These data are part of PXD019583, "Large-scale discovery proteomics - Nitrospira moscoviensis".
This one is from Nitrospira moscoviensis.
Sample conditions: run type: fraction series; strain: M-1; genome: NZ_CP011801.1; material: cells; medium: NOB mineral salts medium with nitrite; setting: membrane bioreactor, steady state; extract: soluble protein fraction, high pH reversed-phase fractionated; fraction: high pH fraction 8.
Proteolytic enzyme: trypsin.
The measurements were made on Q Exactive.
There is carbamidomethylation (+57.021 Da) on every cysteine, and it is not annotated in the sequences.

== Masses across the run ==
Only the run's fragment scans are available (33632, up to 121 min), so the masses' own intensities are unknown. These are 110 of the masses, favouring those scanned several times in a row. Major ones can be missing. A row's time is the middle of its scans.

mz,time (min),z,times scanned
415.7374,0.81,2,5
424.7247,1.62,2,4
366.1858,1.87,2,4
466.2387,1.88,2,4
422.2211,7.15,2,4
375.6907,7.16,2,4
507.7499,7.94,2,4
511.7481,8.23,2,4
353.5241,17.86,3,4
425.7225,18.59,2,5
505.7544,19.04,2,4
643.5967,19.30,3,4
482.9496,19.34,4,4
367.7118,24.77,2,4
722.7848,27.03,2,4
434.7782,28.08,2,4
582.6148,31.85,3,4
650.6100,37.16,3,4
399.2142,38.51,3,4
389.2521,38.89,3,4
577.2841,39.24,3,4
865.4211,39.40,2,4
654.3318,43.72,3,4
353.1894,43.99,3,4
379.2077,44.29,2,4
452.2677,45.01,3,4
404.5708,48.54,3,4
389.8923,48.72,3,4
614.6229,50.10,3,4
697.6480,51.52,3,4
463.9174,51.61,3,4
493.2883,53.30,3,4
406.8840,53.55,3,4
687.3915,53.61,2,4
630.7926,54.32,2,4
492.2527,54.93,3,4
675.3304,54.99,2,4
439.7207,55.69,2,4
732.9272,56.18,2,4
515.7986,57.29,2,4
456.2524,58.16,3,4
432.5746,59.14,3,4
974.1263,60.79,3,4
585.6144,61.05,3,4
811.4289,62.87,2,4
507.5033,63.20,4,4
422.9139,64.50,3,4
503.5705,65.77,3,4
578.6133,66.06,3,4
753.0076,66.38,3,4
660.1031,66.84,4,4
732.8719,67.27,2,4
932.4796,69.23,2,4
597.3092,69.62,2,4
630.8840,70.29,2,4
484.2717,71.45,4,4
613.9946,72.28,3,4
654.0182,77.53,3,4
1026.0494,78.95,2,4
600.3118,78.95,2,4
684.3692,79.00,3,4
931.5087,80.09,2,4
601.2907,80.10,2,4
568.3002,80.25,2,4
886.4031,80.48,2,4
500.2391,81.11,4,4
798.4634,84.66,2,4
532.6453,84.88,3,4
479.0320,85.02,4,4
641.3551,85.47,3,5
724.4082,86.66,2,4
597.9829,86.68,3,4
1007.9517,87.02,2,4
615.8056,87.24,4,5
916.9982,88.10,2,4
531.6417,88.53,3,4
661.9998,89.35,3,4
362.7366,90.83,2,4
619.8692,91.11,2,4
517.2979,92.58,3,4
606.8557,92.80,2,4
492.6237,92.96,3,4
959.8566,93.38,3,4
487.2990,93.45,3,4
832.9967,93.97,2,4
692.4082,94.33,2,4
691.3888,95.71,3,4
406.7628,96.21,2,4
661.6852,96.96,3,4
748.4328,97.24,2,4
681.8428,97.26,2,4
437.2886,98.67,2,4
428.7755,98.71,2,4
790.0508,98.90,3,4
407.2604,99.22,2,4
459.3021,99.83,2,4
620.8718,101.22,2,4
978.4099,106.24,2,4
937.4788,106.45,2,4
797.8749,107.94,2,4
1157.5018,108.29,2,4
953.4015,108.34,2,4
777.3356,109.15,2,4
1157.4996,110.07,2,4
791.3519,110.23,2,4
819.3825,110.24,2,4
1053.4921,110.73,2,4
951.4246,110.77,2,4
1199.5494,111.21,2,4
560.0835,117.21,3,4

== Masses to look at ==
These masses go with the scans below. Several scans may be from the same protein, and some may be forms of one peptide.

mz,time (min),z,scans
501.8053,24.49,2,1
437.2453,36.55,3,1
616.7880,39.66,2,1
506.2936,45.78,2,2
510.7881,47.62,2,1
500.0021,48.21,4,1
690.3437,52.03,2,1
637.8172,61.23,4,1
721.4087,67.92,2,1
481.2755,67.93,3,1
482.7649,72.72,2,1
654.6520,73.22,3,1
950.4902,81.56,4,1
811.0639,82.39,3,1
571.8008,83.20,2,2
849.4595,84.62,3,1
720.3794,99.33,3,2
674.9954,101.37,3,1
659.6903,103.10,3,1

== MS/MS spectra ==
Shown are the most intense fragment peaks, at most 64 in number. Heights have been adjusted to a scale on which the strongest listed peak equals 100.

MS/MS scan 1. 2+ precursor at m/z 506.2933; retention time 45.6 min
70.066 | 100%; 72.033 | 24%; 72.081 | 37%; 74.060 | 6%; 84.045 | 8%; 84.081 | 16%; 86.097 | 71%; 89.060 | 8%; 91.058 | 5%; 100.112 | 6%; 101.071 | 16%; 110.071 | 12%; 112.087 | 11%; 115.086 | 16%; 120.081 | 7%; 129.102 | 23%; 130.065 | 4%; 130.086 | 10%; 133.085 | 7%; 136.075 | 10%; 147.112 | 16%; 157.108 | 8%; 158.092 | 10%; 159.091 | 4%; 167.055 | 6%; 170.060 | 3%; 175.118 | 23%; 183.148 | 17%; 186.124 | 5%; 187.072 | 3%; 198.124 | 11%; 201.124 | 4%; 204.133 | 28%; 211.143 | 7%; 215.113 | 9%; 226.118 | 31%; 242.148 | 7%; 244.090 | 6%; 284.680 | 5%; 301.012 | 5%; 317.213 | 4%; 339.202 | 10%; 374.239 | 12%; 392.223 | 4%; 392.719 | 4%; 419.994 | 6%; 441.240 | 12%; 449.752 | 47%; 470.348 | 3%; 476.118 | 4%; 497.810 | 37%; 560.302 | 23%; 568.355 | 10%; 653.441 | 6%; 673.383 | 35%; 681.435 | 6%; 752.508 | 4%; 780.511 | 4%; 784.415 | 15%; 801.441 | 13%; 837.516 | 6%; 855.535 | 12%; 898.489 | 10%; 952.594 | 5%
Top hit: LPQLGEGLGK 99%
Fragment assignments: 147.112 y1, 204.133 y2, 317.213 y3, 374.239 y4, 560.302 y6, 673.383 y7, 801.441 y8, 898.489 y9, 449.752 y9++, 211.143 b2, 339.202 b3, 129.102 y1-H2O, 130.086 y1-NH3, 186.124 y2-H2O, 784.415 y8-NH3, 392.223 y8-H2O++, 441.240 y9-NH3++, 183.148 a2, 187.072 int(GE), 198.124 int(PQ-CO), 226.118 int(PQ), 242.148 int(QL), 244.090 int(GEG), 70.066 immonium P, 84.045 immonium E-H2O, 84.081 immonium K-NH3, 86.097 immonium L/I, 101.071 immonium Q
Another precursor seems to contribute: RGLLQLVGR, charge 2, m/z 506.32; its peaks: 175.118 y1, 568.355 b5, 681.435 b6, 780.511 b7, 855.535 y8

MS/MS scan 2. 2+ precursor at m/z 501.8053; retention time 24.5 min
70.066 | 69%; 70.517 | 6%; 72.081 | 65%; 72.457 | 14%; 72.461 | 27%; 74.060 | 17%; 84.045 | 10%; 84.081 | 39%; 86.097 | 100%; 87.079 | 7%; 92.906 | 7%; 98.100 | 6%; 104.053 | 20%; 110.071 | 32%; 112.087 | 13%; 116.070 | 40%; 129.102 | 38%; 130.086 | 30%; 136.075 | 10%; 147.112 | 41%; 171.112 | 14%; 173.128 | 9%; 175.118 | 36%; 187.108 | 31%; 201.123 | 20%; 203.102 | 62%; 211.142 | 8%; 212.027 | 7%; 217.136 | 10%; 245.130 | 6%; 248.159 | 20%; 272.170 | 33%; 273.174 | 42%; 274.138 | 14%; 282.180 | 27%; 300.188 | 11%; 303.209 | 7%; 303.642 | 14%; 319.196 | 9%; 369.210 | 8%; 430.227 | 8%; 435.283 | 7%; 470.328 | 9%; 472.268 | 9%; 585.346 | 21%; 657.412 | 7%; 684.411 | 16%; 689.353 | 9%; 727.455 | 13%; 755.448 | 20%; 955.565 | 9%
Top hit: RPFAIVATK 99%
Fragment assignments: 147.112 y1, 248.159 y2, 319.196 y3, 472.268 b4, 585.346 b5, 684.411 b6, 755.448 b7, 129.102 y1-H2O, 130.086 y1-NH3, 201.123 y4-NH3++, 727.455 a7, 70.066 immonium P, 72.081 immonium V, 74.060 immonium T, 84.081 immonium K-NH3, 86.097 immonium L/I, 112.087 immonium R-NH3

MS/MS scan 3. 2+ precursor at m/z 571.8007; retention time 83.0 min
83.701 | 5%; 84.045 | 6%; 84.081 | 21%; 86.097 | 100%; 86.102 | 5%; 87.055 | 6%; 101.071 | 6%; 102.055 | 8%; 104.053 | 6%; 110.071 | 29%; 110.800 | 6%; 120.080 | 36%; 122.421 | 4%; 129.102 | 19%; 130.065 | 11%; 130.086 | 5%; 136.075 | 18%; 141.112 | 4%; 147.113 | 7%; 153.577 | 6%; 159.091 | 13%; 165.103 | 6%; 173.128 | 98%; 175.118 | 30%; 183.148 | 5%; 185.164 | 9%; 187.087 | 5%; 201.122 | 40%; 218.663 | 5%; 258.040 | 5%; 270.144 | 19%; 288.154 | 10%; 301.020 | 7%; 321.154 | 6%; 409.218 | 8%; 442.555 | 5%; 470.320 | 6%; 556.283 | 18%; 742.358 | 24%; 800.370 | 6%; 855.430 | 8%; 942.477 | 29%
Top hit: SLSLWFAYR 99%
Fragment assignments: 175.118 y1, 409.218 y3, 556.283 y4, 742.358 y5, 942.477 y7, 201.122 b2, 288.154 b3, 321.154 y2-NH3, 270.144 b3-H2O, 173.128 a2, 86.097 immonium L/I, 120.080 immonium F, 136.075 immonium Y, 159.091 immonium W

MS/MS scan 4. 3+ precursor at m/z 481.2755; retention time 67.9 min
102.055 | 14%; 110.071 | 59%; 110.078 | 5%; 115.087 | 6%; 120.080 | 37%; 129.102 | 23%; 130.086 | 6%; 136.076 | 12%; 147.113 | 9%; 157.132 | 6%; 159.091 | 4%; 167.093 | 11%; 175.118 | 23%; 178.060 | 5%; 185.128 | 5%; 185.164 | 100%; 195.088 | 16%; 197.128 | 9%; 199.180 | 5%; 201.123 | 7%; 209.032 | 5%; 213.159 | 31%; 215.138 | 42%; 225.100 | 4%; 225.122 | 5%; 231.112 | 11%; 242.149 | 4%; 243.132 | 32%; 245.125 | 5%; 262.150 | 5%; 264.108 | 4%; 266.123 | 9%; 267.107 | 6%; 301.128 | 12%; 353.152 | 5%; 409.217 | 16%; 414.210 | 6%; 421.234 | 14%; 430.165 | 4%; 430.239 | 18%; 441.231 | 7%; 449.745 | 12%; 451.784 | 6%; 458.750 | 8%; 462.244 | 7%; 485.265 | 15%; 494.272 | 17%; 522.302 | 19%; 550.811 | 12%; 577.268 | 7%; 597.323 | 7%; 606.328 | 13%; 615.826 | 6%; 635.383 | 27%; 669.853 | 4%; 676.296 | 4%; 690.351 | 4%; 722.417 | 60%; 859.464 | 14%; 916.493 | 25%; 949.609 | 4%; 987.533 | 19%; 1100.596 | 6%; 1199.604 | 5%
Top hit: VLELAGHSLLFSR 99%
Fragment assignments: 175.118 y1, 262.150 y2, 409.217 y3, 522.302 y4, 635.383 y5, 722.417 y6, 859.464 y7, 430.239 y7++, 916.493 y8, 458.750 y8++, 987.533 y9, 494.272 y9++, 550.811 y10++, 213.159 b2, 245.125 y2-NH3, 421.234 y7-H2O++, 449.745 y8-H2O++, 485.265 y9-H2O++, 606.328 y11-H2O++, 185.164 a2, 157.132 int(LA-CO), 167.093 int(GH-CO), 185.128 int(LA), 195.088 int(GH), 201.123 int(SL), 215.138 int(LE-CO), 225.122 int(LE-H2O), 242.149 int(LAG), 243.132 int(LE), 266.123 int(AGH), 353.152 int(AGHS), 102.055 immonium E, 110.071 immonium H, 120.080 immonium F

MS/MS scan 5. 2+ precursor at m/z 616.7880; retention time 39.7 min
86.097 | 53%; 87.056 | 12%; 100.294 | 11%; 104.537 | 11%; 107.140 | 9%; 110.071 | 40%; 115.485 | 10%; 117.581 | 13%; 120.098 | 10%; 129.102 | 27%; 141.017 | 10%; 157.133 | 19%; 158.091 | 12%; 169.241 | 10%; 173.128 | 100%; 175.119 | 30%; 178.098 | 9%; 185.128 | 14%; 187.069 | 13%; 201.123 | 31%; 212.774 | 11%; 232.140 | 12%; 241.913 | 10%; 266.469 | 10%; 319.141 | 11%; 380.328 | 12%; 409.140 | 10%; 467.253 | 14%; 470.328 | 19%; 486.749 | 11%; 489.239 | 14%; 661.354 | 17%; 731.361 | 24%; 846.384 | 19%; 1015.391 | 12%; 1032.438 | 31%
Top hit: SLGEDLEQEGR 99%
Fragment assignments: 175.119 y1, 232.140 y2, 489.239 y4, 731.361 y6, 846.384 y7, 201.123 b2, 158.091 y1-NH3, 173.128 a2, 187.069 int(GE), 86.097 immonium L/I

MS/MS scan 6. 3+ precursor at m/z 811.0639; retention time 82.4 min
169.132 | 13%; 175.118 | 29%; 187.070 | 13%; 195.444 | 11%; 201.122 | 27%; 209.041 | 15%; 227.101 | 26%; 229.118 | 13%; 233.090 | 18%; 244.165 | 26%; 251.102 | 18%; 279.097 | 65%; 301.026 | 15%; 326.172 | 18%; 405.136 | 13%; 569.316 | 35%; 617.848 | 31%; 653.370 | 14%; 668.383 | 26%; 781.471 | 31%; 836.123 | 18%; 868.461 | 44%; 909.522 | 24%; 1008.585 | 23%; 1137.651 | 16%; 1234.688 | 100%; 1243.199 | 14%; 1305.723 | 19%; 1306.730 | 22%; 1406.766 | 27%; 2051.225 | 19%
Top hit: YDLSSGECLTAPEVQLVSHAVR 99%
Fragment assignments: 175.118 y1, 569.316 y5, 668.383 y6, 781.471 y7, 909.522 y8, 1008.585 y9, 1137.651 y10, 1234.688 y11, 617.848 y11++, 1305.723 y12, 653.370 y12++, 1406.766 y13, 279.097 b2, 251.102 a2, 187.070 int(GE), 201.122 int(LS), 227.101 int(PE), 229.118 int(DL), 326.172 int(PEV), 1306.730 y12 iso1

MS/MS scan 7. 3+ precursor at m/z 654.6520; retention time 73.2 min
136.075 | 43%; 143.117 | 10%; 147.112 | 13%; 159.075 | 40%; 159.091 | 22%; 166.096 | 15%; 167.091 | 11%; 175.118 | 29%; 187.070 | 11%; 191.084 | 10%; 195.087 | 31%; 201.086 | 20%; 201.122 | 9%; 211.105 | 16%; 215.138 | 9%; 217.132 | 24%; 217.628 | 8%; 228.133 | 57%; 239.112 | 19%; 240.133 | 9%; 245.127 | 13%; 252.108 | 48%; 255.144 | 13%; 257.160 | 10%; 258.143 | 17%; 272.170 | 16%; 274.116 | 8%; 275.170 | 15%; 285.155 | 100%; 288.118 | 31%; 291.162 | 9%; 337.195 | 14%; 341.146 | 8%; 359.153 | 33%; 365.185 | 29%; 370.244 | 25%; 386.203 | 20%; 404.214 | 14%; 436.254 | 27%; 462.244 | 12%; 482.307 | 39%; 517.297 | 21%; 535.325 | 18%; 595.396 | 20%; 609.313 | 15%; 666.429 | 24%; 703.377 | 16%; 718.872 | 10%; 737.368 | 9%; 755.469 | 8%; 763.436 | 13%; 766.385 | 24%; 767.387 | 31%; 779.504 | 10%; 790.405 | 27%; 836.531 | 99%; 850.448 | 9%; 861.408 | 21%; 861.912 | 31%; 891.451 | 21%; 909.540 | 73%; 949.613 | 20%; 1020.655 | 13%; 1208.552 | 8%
Top hit: GHGIPFQGNYTSWLEQK 99%
Fragment assignments: 147.112 y1, 275.170 y2, 404.214 y3, 517.297 y4, 703.377 y5, 790.405 y6, 891.451 y7, 195.087 b2, 252.108 b3, 462.244 b5, 609.313 b6, 737.368 b7, 257.160 y2-H2O, 258.143 y2-NH3, 386.203 y3-H2O, 1208.552 y10-NH3, 167.091 a2, 136.075 immonium Y, 159.091 immonium W

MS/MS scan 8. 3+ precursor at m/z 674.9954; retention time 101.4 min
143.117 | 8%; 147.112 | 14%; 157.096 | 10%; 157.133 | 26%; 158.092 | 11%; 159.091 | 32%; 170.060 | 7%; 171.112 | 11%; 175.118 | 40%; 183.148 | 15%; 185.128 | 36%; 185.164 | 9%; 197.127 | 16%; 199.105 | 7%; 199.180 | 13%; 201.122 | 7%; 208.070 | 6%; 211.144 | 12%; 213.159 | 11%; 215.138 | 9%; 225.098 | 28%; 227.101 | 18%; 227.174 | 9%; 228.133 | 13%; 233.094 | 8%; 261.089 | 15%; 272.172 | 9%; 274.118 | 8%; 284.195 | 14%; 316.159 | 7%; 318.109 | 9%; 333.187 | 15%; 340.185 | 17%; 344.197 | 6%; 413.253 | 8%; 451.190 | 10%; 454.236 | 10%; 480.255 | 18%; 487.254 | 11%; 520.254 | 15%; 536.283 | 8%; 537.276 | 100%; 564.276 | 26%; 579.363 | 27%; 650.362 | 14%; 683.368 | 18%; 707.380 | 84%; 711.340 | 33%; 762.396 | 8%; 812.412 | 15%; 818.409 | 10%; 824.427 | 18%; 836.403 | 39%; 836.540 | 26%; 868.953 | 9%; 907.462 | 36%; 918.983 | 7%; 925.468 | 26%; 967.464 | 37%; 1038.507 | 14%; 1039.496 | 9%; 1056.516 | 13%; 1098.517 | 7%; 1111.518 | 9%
Top hit: SHPELFLTMMEGLGFSAR 99%
Fragment assignments: 175.118 y1, 333.187 y3, 480.255 y4, 537.276 y5, 650.362 y6, 707.380 y7, 967.464 y9, 225.098 b2, 451.190 b4, 564.276 b5, 711.340 b6, 824.427 b7, 925.468 b8, 1056.516 b9, 158.092 y1-NH3, 316.159 y3-NH3, 520.254 y5-NH3, 818.409 y8-H2O, 907.462 b8-H2O, 454.236 b8-H2O++, 1038.507 b9-H2O, 536.283 a5, 143.117 int(GL-CO), 171.112 int(GL), 197.127 int(LT-H2O), 199.105 int(PE-CO), 215.138 int(LT), 227.101 int(PE), 228.133 int(GLG), 233.094 int(TM), 261.089 int(ME), 318.109 int(MEG), 340.185 int(PEL), 487.254 int(PELF)

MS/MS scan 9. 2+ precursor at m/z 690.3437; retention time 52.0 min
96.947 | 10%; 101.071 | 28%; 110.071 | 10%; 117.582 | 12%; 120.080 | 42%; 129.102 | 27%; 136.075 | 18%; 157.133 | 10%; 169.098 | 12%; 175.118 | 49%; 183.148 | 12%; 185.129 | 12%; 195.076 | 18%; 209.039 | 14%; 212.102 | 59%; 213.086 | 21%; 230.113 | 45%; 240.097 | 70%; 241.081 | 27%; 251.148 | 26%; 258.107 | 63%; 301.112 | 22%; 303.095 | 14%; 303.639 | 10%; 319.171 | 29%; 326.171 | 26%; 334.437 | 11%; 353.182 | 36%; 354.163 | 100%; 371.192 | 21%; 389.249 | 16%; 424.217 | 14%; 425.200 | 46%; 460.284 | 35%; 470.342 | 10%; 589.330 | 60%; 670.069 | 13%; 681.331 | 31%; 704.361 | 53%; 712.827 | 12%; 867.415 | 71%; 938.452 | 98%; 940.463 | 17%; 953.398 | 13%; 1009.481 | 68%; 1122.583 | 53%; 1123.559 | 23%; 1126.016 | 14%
Top hit: QELAAYDEALTR 99%
Fragment assignments: 175.118 y1, 389.249 y3, 460.284 y4, 589.330 y5, 704.361 y6, 867.415 y7, 938.452 y8, 1009.481 y9, 1122.583 y10, 258.107 b2, 371.192 b3, 240.097 b2-H2O, 241.081 b2-NH3, 353.182 b3-H2O, 354.163 b3-NH3, 424.217 b4-H2O, 425.200 b4-NH3, 101.071 a1, 230.113 a2, 681.331 p-H2O++, 157.133 int(LA-CO), 185.129 int(LA), 136.075 immonium Y

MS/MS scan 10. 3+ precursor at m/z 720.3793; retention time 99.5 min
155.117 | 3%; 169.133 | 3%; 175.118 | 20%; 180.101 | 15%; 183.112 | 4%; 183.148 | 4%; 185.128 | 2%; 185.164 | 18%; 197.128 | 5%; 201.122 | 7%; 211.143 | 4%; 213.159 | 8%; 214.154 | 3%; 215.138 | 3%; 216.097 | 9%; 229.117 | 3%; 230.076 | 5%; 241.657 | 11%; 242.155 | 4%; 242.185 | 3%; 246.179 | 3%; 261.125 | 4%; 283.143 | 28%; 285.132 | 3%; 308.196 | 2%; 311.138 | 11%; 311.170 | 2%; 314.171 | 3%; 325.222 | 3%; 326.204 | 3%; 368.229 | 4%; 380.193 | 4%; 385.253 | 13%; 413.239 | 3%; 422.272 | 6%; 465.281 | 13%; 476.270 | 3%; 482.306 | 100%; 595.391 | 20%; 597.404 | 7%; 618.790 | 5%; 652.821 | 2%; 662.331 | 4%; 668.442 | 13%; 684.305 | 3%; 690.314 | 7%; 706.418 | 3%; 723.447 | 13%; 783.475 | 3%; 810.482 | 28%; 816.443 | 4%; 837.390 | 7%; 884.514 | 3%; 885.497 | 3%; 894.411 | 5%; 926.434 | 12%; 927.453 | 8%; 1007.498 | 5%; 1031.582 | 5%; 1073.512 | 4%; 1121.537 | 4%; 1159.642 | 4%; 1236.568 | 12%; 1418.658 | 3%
Top hit: YFLEHFGLNDLSQLPPLR 99%
Fragment assignments: 175.118 y1, 385.253 y3, 482.306 y4, 241.657 y4++, 595.391 y5, 723.447 y6, 810.482 y7, 311.138 b2, 837.390 b6, 894.411 b7, 1007.498 b8, 1121.537 b9, 1236.568 b10, 618.790 b10++, 368.229 y3-NH3, 465.281 y4-NH3, 706.418 y6-NH3, 1418.658 b12-H2O, 927.453 b16-H2O++, 283.143 a2, 183.112 int(LS-H2O), 183.148 int(LP-CO), 201.122 int(LS), 211.143 int(LP), 216.097 int(SQ), 229.117 int(DL), 230.076 int(ND), 285.132 int(HF), 308.196 int(LPP), 380.193 int(LEH)

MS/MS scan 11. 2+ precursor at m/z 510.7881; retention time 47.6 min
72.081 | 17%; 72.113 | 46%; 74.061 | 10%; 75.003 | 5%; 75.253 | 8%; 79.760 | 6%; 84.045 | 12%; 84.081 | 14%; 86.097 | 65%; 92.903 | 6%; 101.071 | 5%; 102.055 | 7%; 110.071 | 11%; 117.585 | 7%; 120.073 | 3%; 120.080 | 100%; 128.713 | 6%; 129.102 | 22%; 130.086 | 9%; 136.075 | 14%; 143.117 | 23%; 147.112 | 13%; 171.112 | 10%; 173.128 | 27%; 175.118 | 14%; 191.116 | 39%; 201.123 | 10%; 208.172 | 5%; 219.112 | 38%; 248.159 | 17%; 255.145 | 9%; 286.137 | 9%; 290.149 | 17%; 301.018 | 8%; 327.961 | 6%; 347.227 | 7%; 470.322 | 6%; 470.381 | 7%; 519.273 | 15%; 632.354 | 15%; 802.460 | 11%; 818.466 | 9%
Top hit: FAAVLGDVTK 99%
Fragment assignments: 147.112 y1, 248.159 y2, 347.227 y3, 519.273 y5, 632.354 y6, 802.460 y8, 219.112 b2, 290.149 b3, 129.102 y1-H2O, 130.086 y1-NH3, 191.116 a2, 143.117 int(AV-CO), 171.112 int(AV), 173.128 int(VT-CO), 201.123 int(VT), 286.137 int(LGD), 72.081 immonium V, 74.061 immonium T, 84.081 immonium K-NH3, 86.097 immonium L/I, 120.080 immonium F

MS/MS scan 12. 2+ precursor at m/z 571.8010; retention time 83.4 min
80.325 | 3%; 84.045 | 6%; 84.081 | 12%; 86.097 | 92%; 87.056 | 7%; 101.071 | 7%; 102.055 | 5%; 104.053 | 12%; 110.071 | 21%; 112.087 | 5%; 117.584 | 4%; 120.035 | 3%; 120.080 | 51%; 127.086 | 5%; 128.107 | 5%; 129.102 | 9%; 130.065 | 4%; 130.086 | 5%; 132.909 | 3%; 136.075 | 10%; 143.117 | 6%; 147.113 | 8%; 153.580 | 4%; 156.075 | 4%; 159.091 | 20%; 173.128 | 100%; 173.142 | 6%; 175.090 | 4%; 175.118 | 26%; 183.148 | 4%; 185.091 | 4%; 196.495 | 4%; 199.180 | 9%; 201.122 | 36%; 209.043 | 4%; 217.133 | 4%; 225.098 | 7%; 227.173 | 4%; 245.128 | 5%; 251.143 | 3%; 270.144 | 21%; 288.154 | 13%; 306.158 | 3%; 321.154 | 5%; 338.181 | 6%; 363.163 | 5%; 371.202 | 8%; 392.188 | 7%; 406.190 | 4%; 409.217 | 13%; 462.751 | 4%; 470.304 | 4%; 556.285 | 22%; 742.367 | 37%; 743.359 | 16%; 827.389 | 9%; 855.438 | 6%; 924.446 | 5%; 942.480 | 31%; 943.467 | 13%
The same precursor as scan 3 and at about the same time. Shared peaks include scan 3's b2, b3, y1, y3, y4, y5 and y7.
Top hit: SLSLWFAYR 99%
Fragment assignments: 175.118 y1, 338.181 y2, 409.217 y3, 556.285 y4, 742.367 y5, 855.438 y6, 942.480 y7, 201.122 b2, 288.154 b3, 321.154 y2-NH3, 392.188 y3-NH3, 270.144 b3-H2O, 173.128 a2, 86.097 immonium L/I, 112.087 immonium R-NH3, 120.080 immonium F, 136.075 immonium Y, 159.091 immonium W

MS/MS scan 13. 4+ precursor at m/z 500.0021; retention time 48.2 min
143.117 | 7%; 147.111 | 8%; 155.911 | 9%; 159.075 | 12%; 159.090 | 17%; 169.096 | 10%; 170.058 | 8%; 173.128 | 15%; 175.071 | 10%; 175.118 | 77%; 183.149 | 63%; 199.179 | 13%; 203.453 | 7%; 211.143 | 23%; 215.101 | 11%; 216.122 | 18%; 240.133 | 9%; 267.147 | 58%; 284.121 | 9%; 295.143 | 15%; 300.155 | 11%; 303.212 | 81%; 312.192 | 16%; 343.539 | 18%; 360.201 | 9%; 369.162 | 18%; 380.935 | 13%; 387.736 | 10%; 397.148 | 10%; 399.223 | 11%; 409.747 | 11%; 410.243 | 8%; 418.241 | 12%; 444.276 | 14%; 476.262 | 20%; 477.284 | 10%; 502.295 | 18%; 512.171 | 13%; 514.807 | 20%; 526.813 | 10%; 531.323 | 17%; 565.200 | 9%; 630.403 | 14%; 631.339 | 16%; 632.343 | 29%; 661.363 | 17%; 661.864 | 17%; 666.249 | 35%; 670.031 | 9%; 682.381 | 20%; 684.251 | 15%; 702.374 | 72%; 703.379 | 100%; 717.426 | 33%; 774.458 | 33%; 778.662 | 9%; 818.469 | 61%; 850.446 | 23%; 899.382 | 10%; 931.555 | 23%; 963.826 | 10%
Top hit: GDDHSATVDAPLTSVIDKR 99%
Fragment assignments: 175.118 y1, 303.212 y2, 418.241 y3, 531.323 y4, 717.426 y6, 818.469 y7, 931.555 y8, 514.807 y9++, 343.539 y9+++, 512.171 b5, 684.251 b7, 565.200 b6-H2O, 666.249 b7-H2O, 284.121 int(DAP), 312.192 int(PLT), 399.223 int(PLTS)

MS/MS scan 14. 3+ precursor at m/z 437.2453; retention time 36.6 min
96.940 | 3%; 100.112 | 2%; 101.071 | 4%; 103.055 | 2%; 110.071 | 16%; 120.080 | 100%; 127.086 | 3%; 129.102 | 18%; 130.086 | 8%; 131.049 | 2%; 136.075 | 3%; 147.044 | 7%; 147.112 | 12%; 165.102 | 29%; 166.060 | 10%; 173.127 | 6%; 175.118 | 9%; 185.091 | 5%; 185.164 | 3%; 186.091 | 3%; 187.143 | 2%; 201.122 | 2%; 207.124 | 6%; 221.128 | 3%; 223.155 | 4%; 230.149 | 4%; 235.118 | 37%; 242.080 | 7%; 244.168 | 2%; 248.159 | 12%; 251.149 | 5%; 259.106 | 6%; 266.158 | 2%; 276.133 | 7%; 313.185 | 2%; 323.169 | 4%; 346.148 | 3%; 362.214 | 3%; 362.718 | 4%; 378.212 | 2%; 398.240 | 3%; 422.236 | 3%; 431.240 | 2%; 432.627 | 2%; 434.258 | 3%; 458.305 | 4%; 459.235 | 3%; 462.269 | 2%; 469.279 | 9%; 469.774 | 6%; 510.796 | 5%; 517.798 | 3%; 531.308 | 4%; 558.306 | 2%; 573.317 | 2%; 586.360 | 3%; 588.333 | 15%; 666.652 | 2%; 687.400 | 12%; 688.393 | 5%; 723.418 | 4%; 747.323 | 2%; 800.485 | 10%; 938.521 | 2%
Top hit: FQPHLVGPSVTK 99%
Fragment assignments: 147.112 y1, 248.159 y2, 434.258 y4, 531.308 y5, 266.158 y5++, 588.333 y6, 687.400 y7, 800.485 y8, 469.279 y9++, 313.185 y9+++, 517.798 y10++, 276.133 b2, 129.102 y1-H2O, 130.086 y1-NH3, 230.149 y2-H2O, 259.106 b2-NH3, 431.240 p-H2O+++, 173.127 int(VT-CO), 185.091 int(PS), 201.122 int(VT), 207.124 int(PH-CO), 223.155 int(HL-CO), 235.118 int(PH), 251.149 int(HL), 101.071 immonium Q, 110.071 immonium H, 120.080 immonium F

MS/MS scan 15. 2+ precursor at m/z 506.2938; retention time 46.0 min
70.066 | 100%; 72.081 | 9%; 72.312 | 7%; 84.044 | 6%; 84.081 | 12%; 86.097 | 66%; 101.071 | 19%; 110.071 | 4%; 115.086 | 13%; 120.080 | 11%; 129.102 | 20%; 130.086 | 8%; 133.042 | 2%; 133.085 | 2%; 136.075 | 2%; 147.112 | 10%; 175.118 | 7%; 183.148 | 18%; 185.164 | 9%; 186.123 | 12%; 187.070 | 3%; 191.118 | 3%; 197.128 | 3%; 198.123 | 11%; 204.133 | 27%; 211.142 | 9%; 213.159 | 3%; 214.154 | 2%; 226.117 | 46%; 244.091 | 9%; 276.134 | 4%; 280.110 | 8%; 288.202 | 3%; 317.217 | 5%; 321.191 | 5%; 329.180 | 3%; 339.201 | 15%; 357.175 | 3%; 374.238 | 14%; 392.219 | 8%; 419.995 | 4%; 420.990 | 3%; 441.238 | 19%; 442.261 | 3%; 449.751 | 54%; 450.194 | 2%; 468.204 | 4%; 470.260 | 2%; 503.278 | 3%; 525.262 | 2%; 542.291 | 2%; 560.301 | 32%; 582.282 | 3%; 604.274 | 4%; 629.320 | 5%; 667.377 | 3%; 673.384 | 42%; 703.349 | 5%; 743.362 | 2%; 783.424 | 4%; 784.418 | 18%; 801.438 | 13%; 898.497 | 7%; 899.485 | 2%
Same precursor as scan 1 and at about the same time. The peaks in common include that scan's y2, y3, y4, y6, y7, y8, y9 and y9++.
Top hit: LPQLGEGLGK 99%
Fragment assignments: 147.112 y1, 204.133 y2, 317.217 y3, 374.238 y4, 503.278 y5, 560.301 y6, 673.384 y7, 801.438 y8, 898.497 y9, 449.751 y9++, 211.142 b2, 339.201 b3, 129.102 y1-H2O, 130.086 y1-NH3, 186.123 y2-H2O, 542.291 y6-H2O, 784.418 y8-NH3, 392.219 y8-H2O++, 441.238 y9-NH3++, 321.191 b3-H2O, 183.148 a2, 187.070 int(GE), 198.123 int(PQ-CO), 226.117 int(PQ), 244.091 int(GEG), 357.175 int(LGEG), 525.262 int(PQLGE), 582.282 int(PQLGEG), 70.066 immonium P, 84.044 immonium E-H2O, 84.081 immonium K-NH3, 86.097 immonium L/I, 101.071 immonium Q

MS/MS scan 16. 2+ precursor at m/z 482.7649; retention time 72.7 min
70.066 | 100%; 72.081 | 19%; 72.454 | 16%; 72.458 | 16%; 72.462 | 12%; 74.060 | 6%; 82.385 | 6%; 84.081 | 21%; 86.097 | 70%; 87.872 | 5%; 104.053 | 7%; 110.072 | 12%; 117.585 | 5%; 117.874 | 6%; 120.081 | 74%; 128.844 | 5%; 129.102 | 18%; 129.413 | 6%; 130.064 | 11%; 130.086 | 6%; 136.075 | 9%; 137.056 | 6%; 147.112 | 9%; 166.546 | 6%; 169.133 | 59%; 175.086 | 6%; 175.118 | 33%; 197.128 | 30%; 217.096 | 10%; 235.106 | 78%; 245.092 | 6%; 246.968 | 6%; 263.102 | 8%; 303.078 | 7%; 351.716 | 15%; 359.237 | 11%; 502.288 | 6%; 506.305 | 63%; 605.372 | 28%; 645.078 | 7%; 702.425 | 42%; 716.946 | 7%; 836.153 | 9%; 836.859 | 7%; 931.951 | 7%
Top hit: DFPVFLAR 99%
Fragment assignments: 175.118 y1, 359.237 y3, 506.305 y4, 605.372 y5, 702.425 y6, 351.716 y6++, 263.102 b2, 245.092 b2-H2O, 235.106 a2, 169.133 int(PV-CO), 197.128 int(PV), 70.066 immonium P, 72.081 immonium V, 86.097 immonium L/I, 120.081 immonium F

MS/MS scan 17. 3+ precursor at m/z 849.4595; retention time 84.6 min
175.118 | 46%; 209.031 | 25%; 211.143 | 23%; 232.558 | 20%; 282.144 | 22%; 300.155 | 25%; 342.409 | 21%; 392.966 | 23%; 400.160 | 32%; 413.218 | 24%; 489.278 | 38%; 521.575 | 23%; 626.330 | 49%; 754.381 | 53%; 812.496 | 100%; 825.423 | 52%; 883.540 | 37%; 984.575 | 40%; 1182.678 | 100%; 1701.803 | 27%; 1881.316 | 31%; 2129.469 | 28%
Top hit: FHDLLQAPSIGGQPTTAPLLSVAGR 90%
Fragment assignments: 175.118 y1, 489.278 y5, 812.496 y8, 883.540 y9, 984.575 y10, 1182.678 y12, 400.160 b3, 626.330 b5, 754.381 b6, 825.423 b7, 413.218 b7++, 211.143 int(PL), 282.144 int(PTT-H2O), 300.155 int(PTT)

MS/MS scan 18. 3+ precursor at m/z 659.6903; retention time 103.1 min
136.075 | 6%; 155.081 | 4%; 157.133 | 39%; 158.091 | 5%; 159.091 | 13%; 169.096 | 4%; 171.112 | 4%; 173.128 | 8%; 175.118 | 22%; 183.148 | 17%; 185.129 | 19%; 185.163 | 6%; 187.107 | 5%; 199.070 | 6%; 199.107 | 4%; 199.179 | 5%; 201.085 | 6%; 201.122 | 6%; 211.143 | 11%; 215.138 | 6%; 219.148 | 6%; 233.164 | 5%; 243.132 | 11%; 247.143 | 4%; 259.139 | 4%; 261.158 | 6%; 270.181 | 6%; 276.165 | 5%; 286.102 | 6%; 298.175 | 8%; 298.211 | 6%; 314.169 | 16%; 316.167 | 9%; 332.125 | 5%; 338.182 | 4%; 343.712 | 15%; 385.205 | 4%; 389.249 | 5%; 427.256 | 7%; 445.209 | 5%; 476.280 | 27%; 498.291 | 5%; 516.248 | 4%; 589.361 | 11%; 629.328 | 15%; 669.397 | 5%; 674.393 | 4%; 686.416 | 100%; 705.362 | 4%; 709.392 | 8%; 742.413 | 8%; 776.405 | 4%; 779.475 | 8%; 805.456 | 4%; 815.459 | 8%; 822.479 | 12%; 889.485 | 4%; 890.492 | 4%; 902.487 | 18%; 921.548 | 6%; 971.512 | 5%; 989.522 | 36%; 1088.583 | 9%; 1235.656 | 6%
Top hit: AILEAMLFVSSEPLSLTR 99%
Fragment assignments: 175.118 y1, 276.165 y2, 389.249 y3, 476.280 y4, 589.361 y5, 686.416 y6, 343.712 y6++, 815.459 y7, 902.487 y8, 989.522 y9, 1088.583 y10, 1235.656 y11, 185.129 b2, 298.211 b3, 427.256 b4, 498.291 b5, 629.328 b6, 742.413 b7, 889.485 b8, 158.091 y1-NH3, 259.139 y2-NH3, 669.397 y6-NH3, 971.512 y9-H2O, 157.133 a2, 169.096 int(VS-H2O), 173.128 int(LS-CO), 183.148 int(PL-CO), 187.107 int(VS), 201.085 int(EA), 201.122 int(LS), 211.143 int(PL), 215.138 int(LT), 219.148 int(FV-CO), 233.164 int(LF-CO), 243.132 int(LE), 247.143 int(FV), 261.158 int(LF), 298.175 int(PLS), 314.169 int(LEA), 316.167 int(AML), 332.125 int(EAM), 445.209 int(LEAM), 890.492 b8 iso1

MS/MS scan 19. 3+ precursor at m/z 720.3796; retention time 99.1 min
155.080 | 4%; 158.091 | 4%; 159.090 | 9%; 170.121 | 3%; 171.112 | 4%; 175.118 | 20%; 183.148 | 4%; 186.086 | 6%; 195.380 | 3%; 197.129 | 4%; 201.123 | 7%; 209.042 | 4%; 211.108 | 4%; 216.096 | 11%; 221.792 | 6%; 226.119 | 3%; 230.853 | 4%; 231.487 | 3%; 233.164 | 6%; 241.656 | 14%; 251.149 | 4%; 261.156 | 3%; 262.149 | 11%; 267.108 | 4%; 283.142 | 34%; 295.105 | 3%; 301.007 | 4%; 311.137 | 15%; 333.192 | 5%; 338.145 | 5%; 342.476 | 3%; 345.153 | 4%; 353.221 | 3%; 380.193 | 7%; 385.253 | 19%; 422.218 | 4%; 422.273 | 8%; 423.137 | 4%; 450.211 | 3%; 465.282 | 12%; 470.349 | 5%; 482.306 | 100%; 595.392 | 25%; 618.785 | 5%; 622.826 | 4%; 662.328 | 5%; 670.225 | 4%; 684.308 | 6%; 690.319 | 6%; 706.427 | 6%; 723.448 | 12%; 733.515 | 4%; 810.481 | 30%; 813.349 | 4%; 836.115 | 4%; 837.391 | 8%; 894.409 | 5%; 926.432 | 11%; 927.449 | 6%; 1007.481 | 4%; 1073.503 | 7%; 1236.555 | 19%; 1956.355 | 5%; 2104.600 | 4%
The same precursor as scan 10 and at about the same time. Recurring here: scan 10's b10++, y1, y3, y4, y4++, y5, y6 and y7.
Top hit: YFLEHFGLNDLSQLPPLR 99%
Fragment assignments: 175.118 y1, 385.253 y3, 482.306 y4, 241.656 y4++, 595.392 y5, 723.448 y6, 810.481 y7, 311.137 b2, 690.319 b5, 837.391 b6, 894.409 b7, 1007.481 b8, 1236.555 b10, 618.785 b10++, 158.091 y1-NH3, 465.282 y4-NH3, 706.427 y6-NH3, 927.449 b16-H2O++, 283.142 a2, 662.328 a5, 171.112 int(GL), 201.123 int(LS), 216.096 int(SQ), 233.164 int(FL-CO), 261.156 int(FL), 267.108 int(EH), 380.193 int(LEH)

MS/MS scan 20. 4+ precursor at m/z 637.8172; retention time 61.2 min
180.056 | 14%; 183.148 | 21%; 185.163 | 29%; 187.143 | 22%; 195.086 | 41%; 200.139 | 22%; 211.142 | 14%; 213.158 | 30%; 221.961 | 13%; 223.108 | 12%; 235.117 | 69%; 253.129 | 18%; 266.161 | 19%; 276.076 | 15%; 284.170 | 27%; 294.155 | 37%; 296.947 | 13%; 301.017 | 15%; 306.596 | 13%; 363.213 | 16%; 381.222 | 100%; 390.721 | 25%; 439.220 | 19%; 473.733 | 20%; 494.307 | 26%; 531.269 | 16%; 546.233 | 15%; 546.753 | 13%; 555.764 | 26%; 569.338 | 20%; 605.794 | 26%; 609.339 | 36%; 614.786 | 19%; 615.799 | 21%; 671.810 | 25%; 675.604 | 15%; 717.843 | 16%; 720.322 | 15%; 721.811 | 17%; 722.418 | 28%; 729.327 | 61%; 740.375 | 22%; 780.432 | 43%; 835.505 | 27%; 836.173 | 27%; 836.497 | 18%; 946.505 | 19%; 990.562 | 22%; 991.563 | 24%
Top hit: HGVMTTIHSYTNDQQLLDLPHK 99%
Fragment assignments: 284.170 y2, 381.222 y3, 494.307 y4, 609.339 y5, 722.418 y6, 835.505 y7, 195.086 b2, 294.155 b3, 740.375 b7, 439.220 b8++, 614.786 b11++, 671.810 b12++, 729.327 b13++, 363.213 y3-H2O, 473.733 b9-H2O++, 605.794 b11-H2O++, 720.322 b13-H2O++, 266.161 a3, 183.148 int(LP-CO), 211.142 int(LP), 235.117 int(PH)

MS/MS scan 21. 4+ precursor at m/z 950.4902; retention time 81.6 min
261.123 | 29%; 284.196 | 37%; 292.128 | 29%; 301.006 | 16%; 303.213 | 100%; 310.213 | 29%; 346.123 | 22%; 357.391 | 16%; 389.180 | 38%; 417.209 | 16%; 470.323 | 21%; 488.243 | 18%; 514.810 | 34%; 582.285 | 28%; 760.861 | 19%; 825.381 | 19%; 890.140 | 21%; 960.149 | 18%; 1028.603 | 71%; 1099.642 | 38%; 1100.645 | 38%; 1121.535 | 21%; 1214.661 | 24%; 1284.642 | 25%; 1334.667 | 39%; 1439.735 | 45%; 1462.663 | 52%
Top hit: GILQYSEEPIVSIDQKGDDHSATVDAPLTSVIDKR at M+2 55%
Fragment assignments: 303.213 y2, 1028.603 y9, 514.810 y9++, 1099.642 y10, 1214.661 y11, 1284.642 y24++, 284.196 b3, 310.213 int(PIV), 346.123 int(SEE), 1100.645 y10 iso1

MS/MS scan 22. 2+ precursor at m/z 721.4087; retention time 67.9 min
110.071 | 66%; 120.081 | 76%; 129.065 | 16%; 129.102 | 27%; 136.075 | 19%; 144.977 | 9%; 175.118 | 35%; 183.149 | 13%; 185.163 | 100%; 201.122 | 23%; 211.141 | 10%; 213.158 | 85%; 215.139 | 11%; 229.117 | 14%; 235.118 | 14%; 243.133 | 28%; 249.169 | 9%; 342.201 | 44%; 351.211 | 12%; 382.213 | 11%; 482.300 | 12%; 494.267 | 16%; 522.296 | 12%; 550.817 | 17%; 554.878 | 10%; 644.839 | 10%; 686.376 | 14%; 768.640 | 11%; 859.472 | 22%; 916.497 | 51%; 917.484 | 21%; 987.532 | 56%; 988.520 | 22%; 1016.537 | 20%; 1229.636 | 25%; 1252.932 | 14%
Same neutral mass as scan 4, in a different charge state and at about the same time. Recurring here: scan 4's b2, y1, y4, y7, y8, y9, y9++ and y10++.
Top hit: VLELAGHSLLFSR 99%
Fragment assignments: 175.118 y1, 522.296 y4, 859.472 y7, 916.497 y8, 987.532 y9, 494.267 y9++, 550.817 y10++, 213.158 b2, 342.201 b3, 185.163 a2, 129.065 int(AG), 201.122 int(SL), 215.139 int(LE-CO), 243.133 int(LE), 110.071 immonium H, 120.081 immonium F

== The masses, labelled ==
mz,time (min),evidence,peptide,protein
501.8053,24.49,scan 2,RPFAIVATK,obg
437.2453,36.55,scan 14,FQPHLVGPSVTK,Uncharacterized protein (A0A0K2GB78)
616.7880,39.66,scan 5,SLGEDLEQEGR,scpB
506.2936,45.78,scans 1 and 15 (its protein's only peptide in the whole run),LPQLGEGLGK,tatA (rests on one peptide)
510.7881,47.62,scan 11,FAAVLGDVTK,scpB
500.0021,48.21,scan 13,GDDHSATVDAPLTSVIDKR,gapA
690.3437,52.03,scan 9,QELAAYDEALTR,obg
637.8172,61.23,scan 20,HGVMTTIHSYTNDQQLLDLPHK,gapA
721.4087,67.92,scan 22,VLELAGHSLLFSR,Rieske domain-containing protein (A0A088N9K0)
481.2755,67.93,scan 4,VLELAGHSLLFSR,Rieske domain-containing protein (A0A088N9K0)
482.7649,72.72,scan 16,DFPVFLAR,Iron-containing redox enzyme family protein (A0A0K2GDV4)
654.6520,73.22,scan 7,GHGIPFQGNYTSWLEQK,yjjK
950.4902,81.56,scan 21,GILQYSEEPIVSIDQKGDDHSATVDAPLTSVIDKR at M+2 (uncertain),"gapA, if the peptide is right"
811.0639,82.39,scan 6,YDLSSGECLTAPEVQLVSHAVR,Rieske domain-containing protein (A0A088N9K0)
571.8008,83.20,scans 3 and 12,SLSLWFAYR,Iron-containing redox enzyme family protein (A0A0K2GDV4)
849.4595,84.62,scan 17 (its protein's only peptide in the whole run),FHDLLQAPSIGGQPTTAPLLSVAGR,Uncharacterized protein (A0A0K2G7T8) (rests on one peptide)
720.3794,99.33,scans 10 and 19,YFLEHFGLNDLSQLPPLR,scpB
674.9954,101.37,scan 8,SHPELFLTMMEGLGFSAR,Iron-containing redox enzyme family protein (A0A0K2GDV4)
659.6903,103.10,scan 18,AILEAMLFVSSEPLSLTR,scpB

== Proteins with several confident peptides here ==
- Scans 2 and 9: 2 peptides of GTPase Obg (obg, A0A0K2GA07). These scans cover residues 263-283 of its 341 residues.
- Scans 3, 8, 12 and 16: 3 peptides of Iron-containing redox enzyme family protein (NITMOv2_2372, A0A0K2GDV4). These scans cover residues 53-60, 91-108 and 228-236 of its 248 residues.
- Scans 4, 6 and 22: 2 peptides of Rieske domain-containing protein (NITMOv2_1647, A0A088N9K0). These scans cover residues 211-223 and 261-282 of its 294 residues.
- Scans 5, 10, 11, 18 and 19: 4 peptides of Segregation and condensation protein B (scpB, A0A0K2G9Y9). These scans cover residues 53-80, 89-99 and 197-214 of its 283 residues.
- Scans 13 and 20: 2 peptides of Glyceraldehyde-3-phosphate dehydrogenase (gapA, A0A0K2G8Y1). These scans cover residues 172-193 and 287-305 of its 337 residues. Scan 21 may belong here too.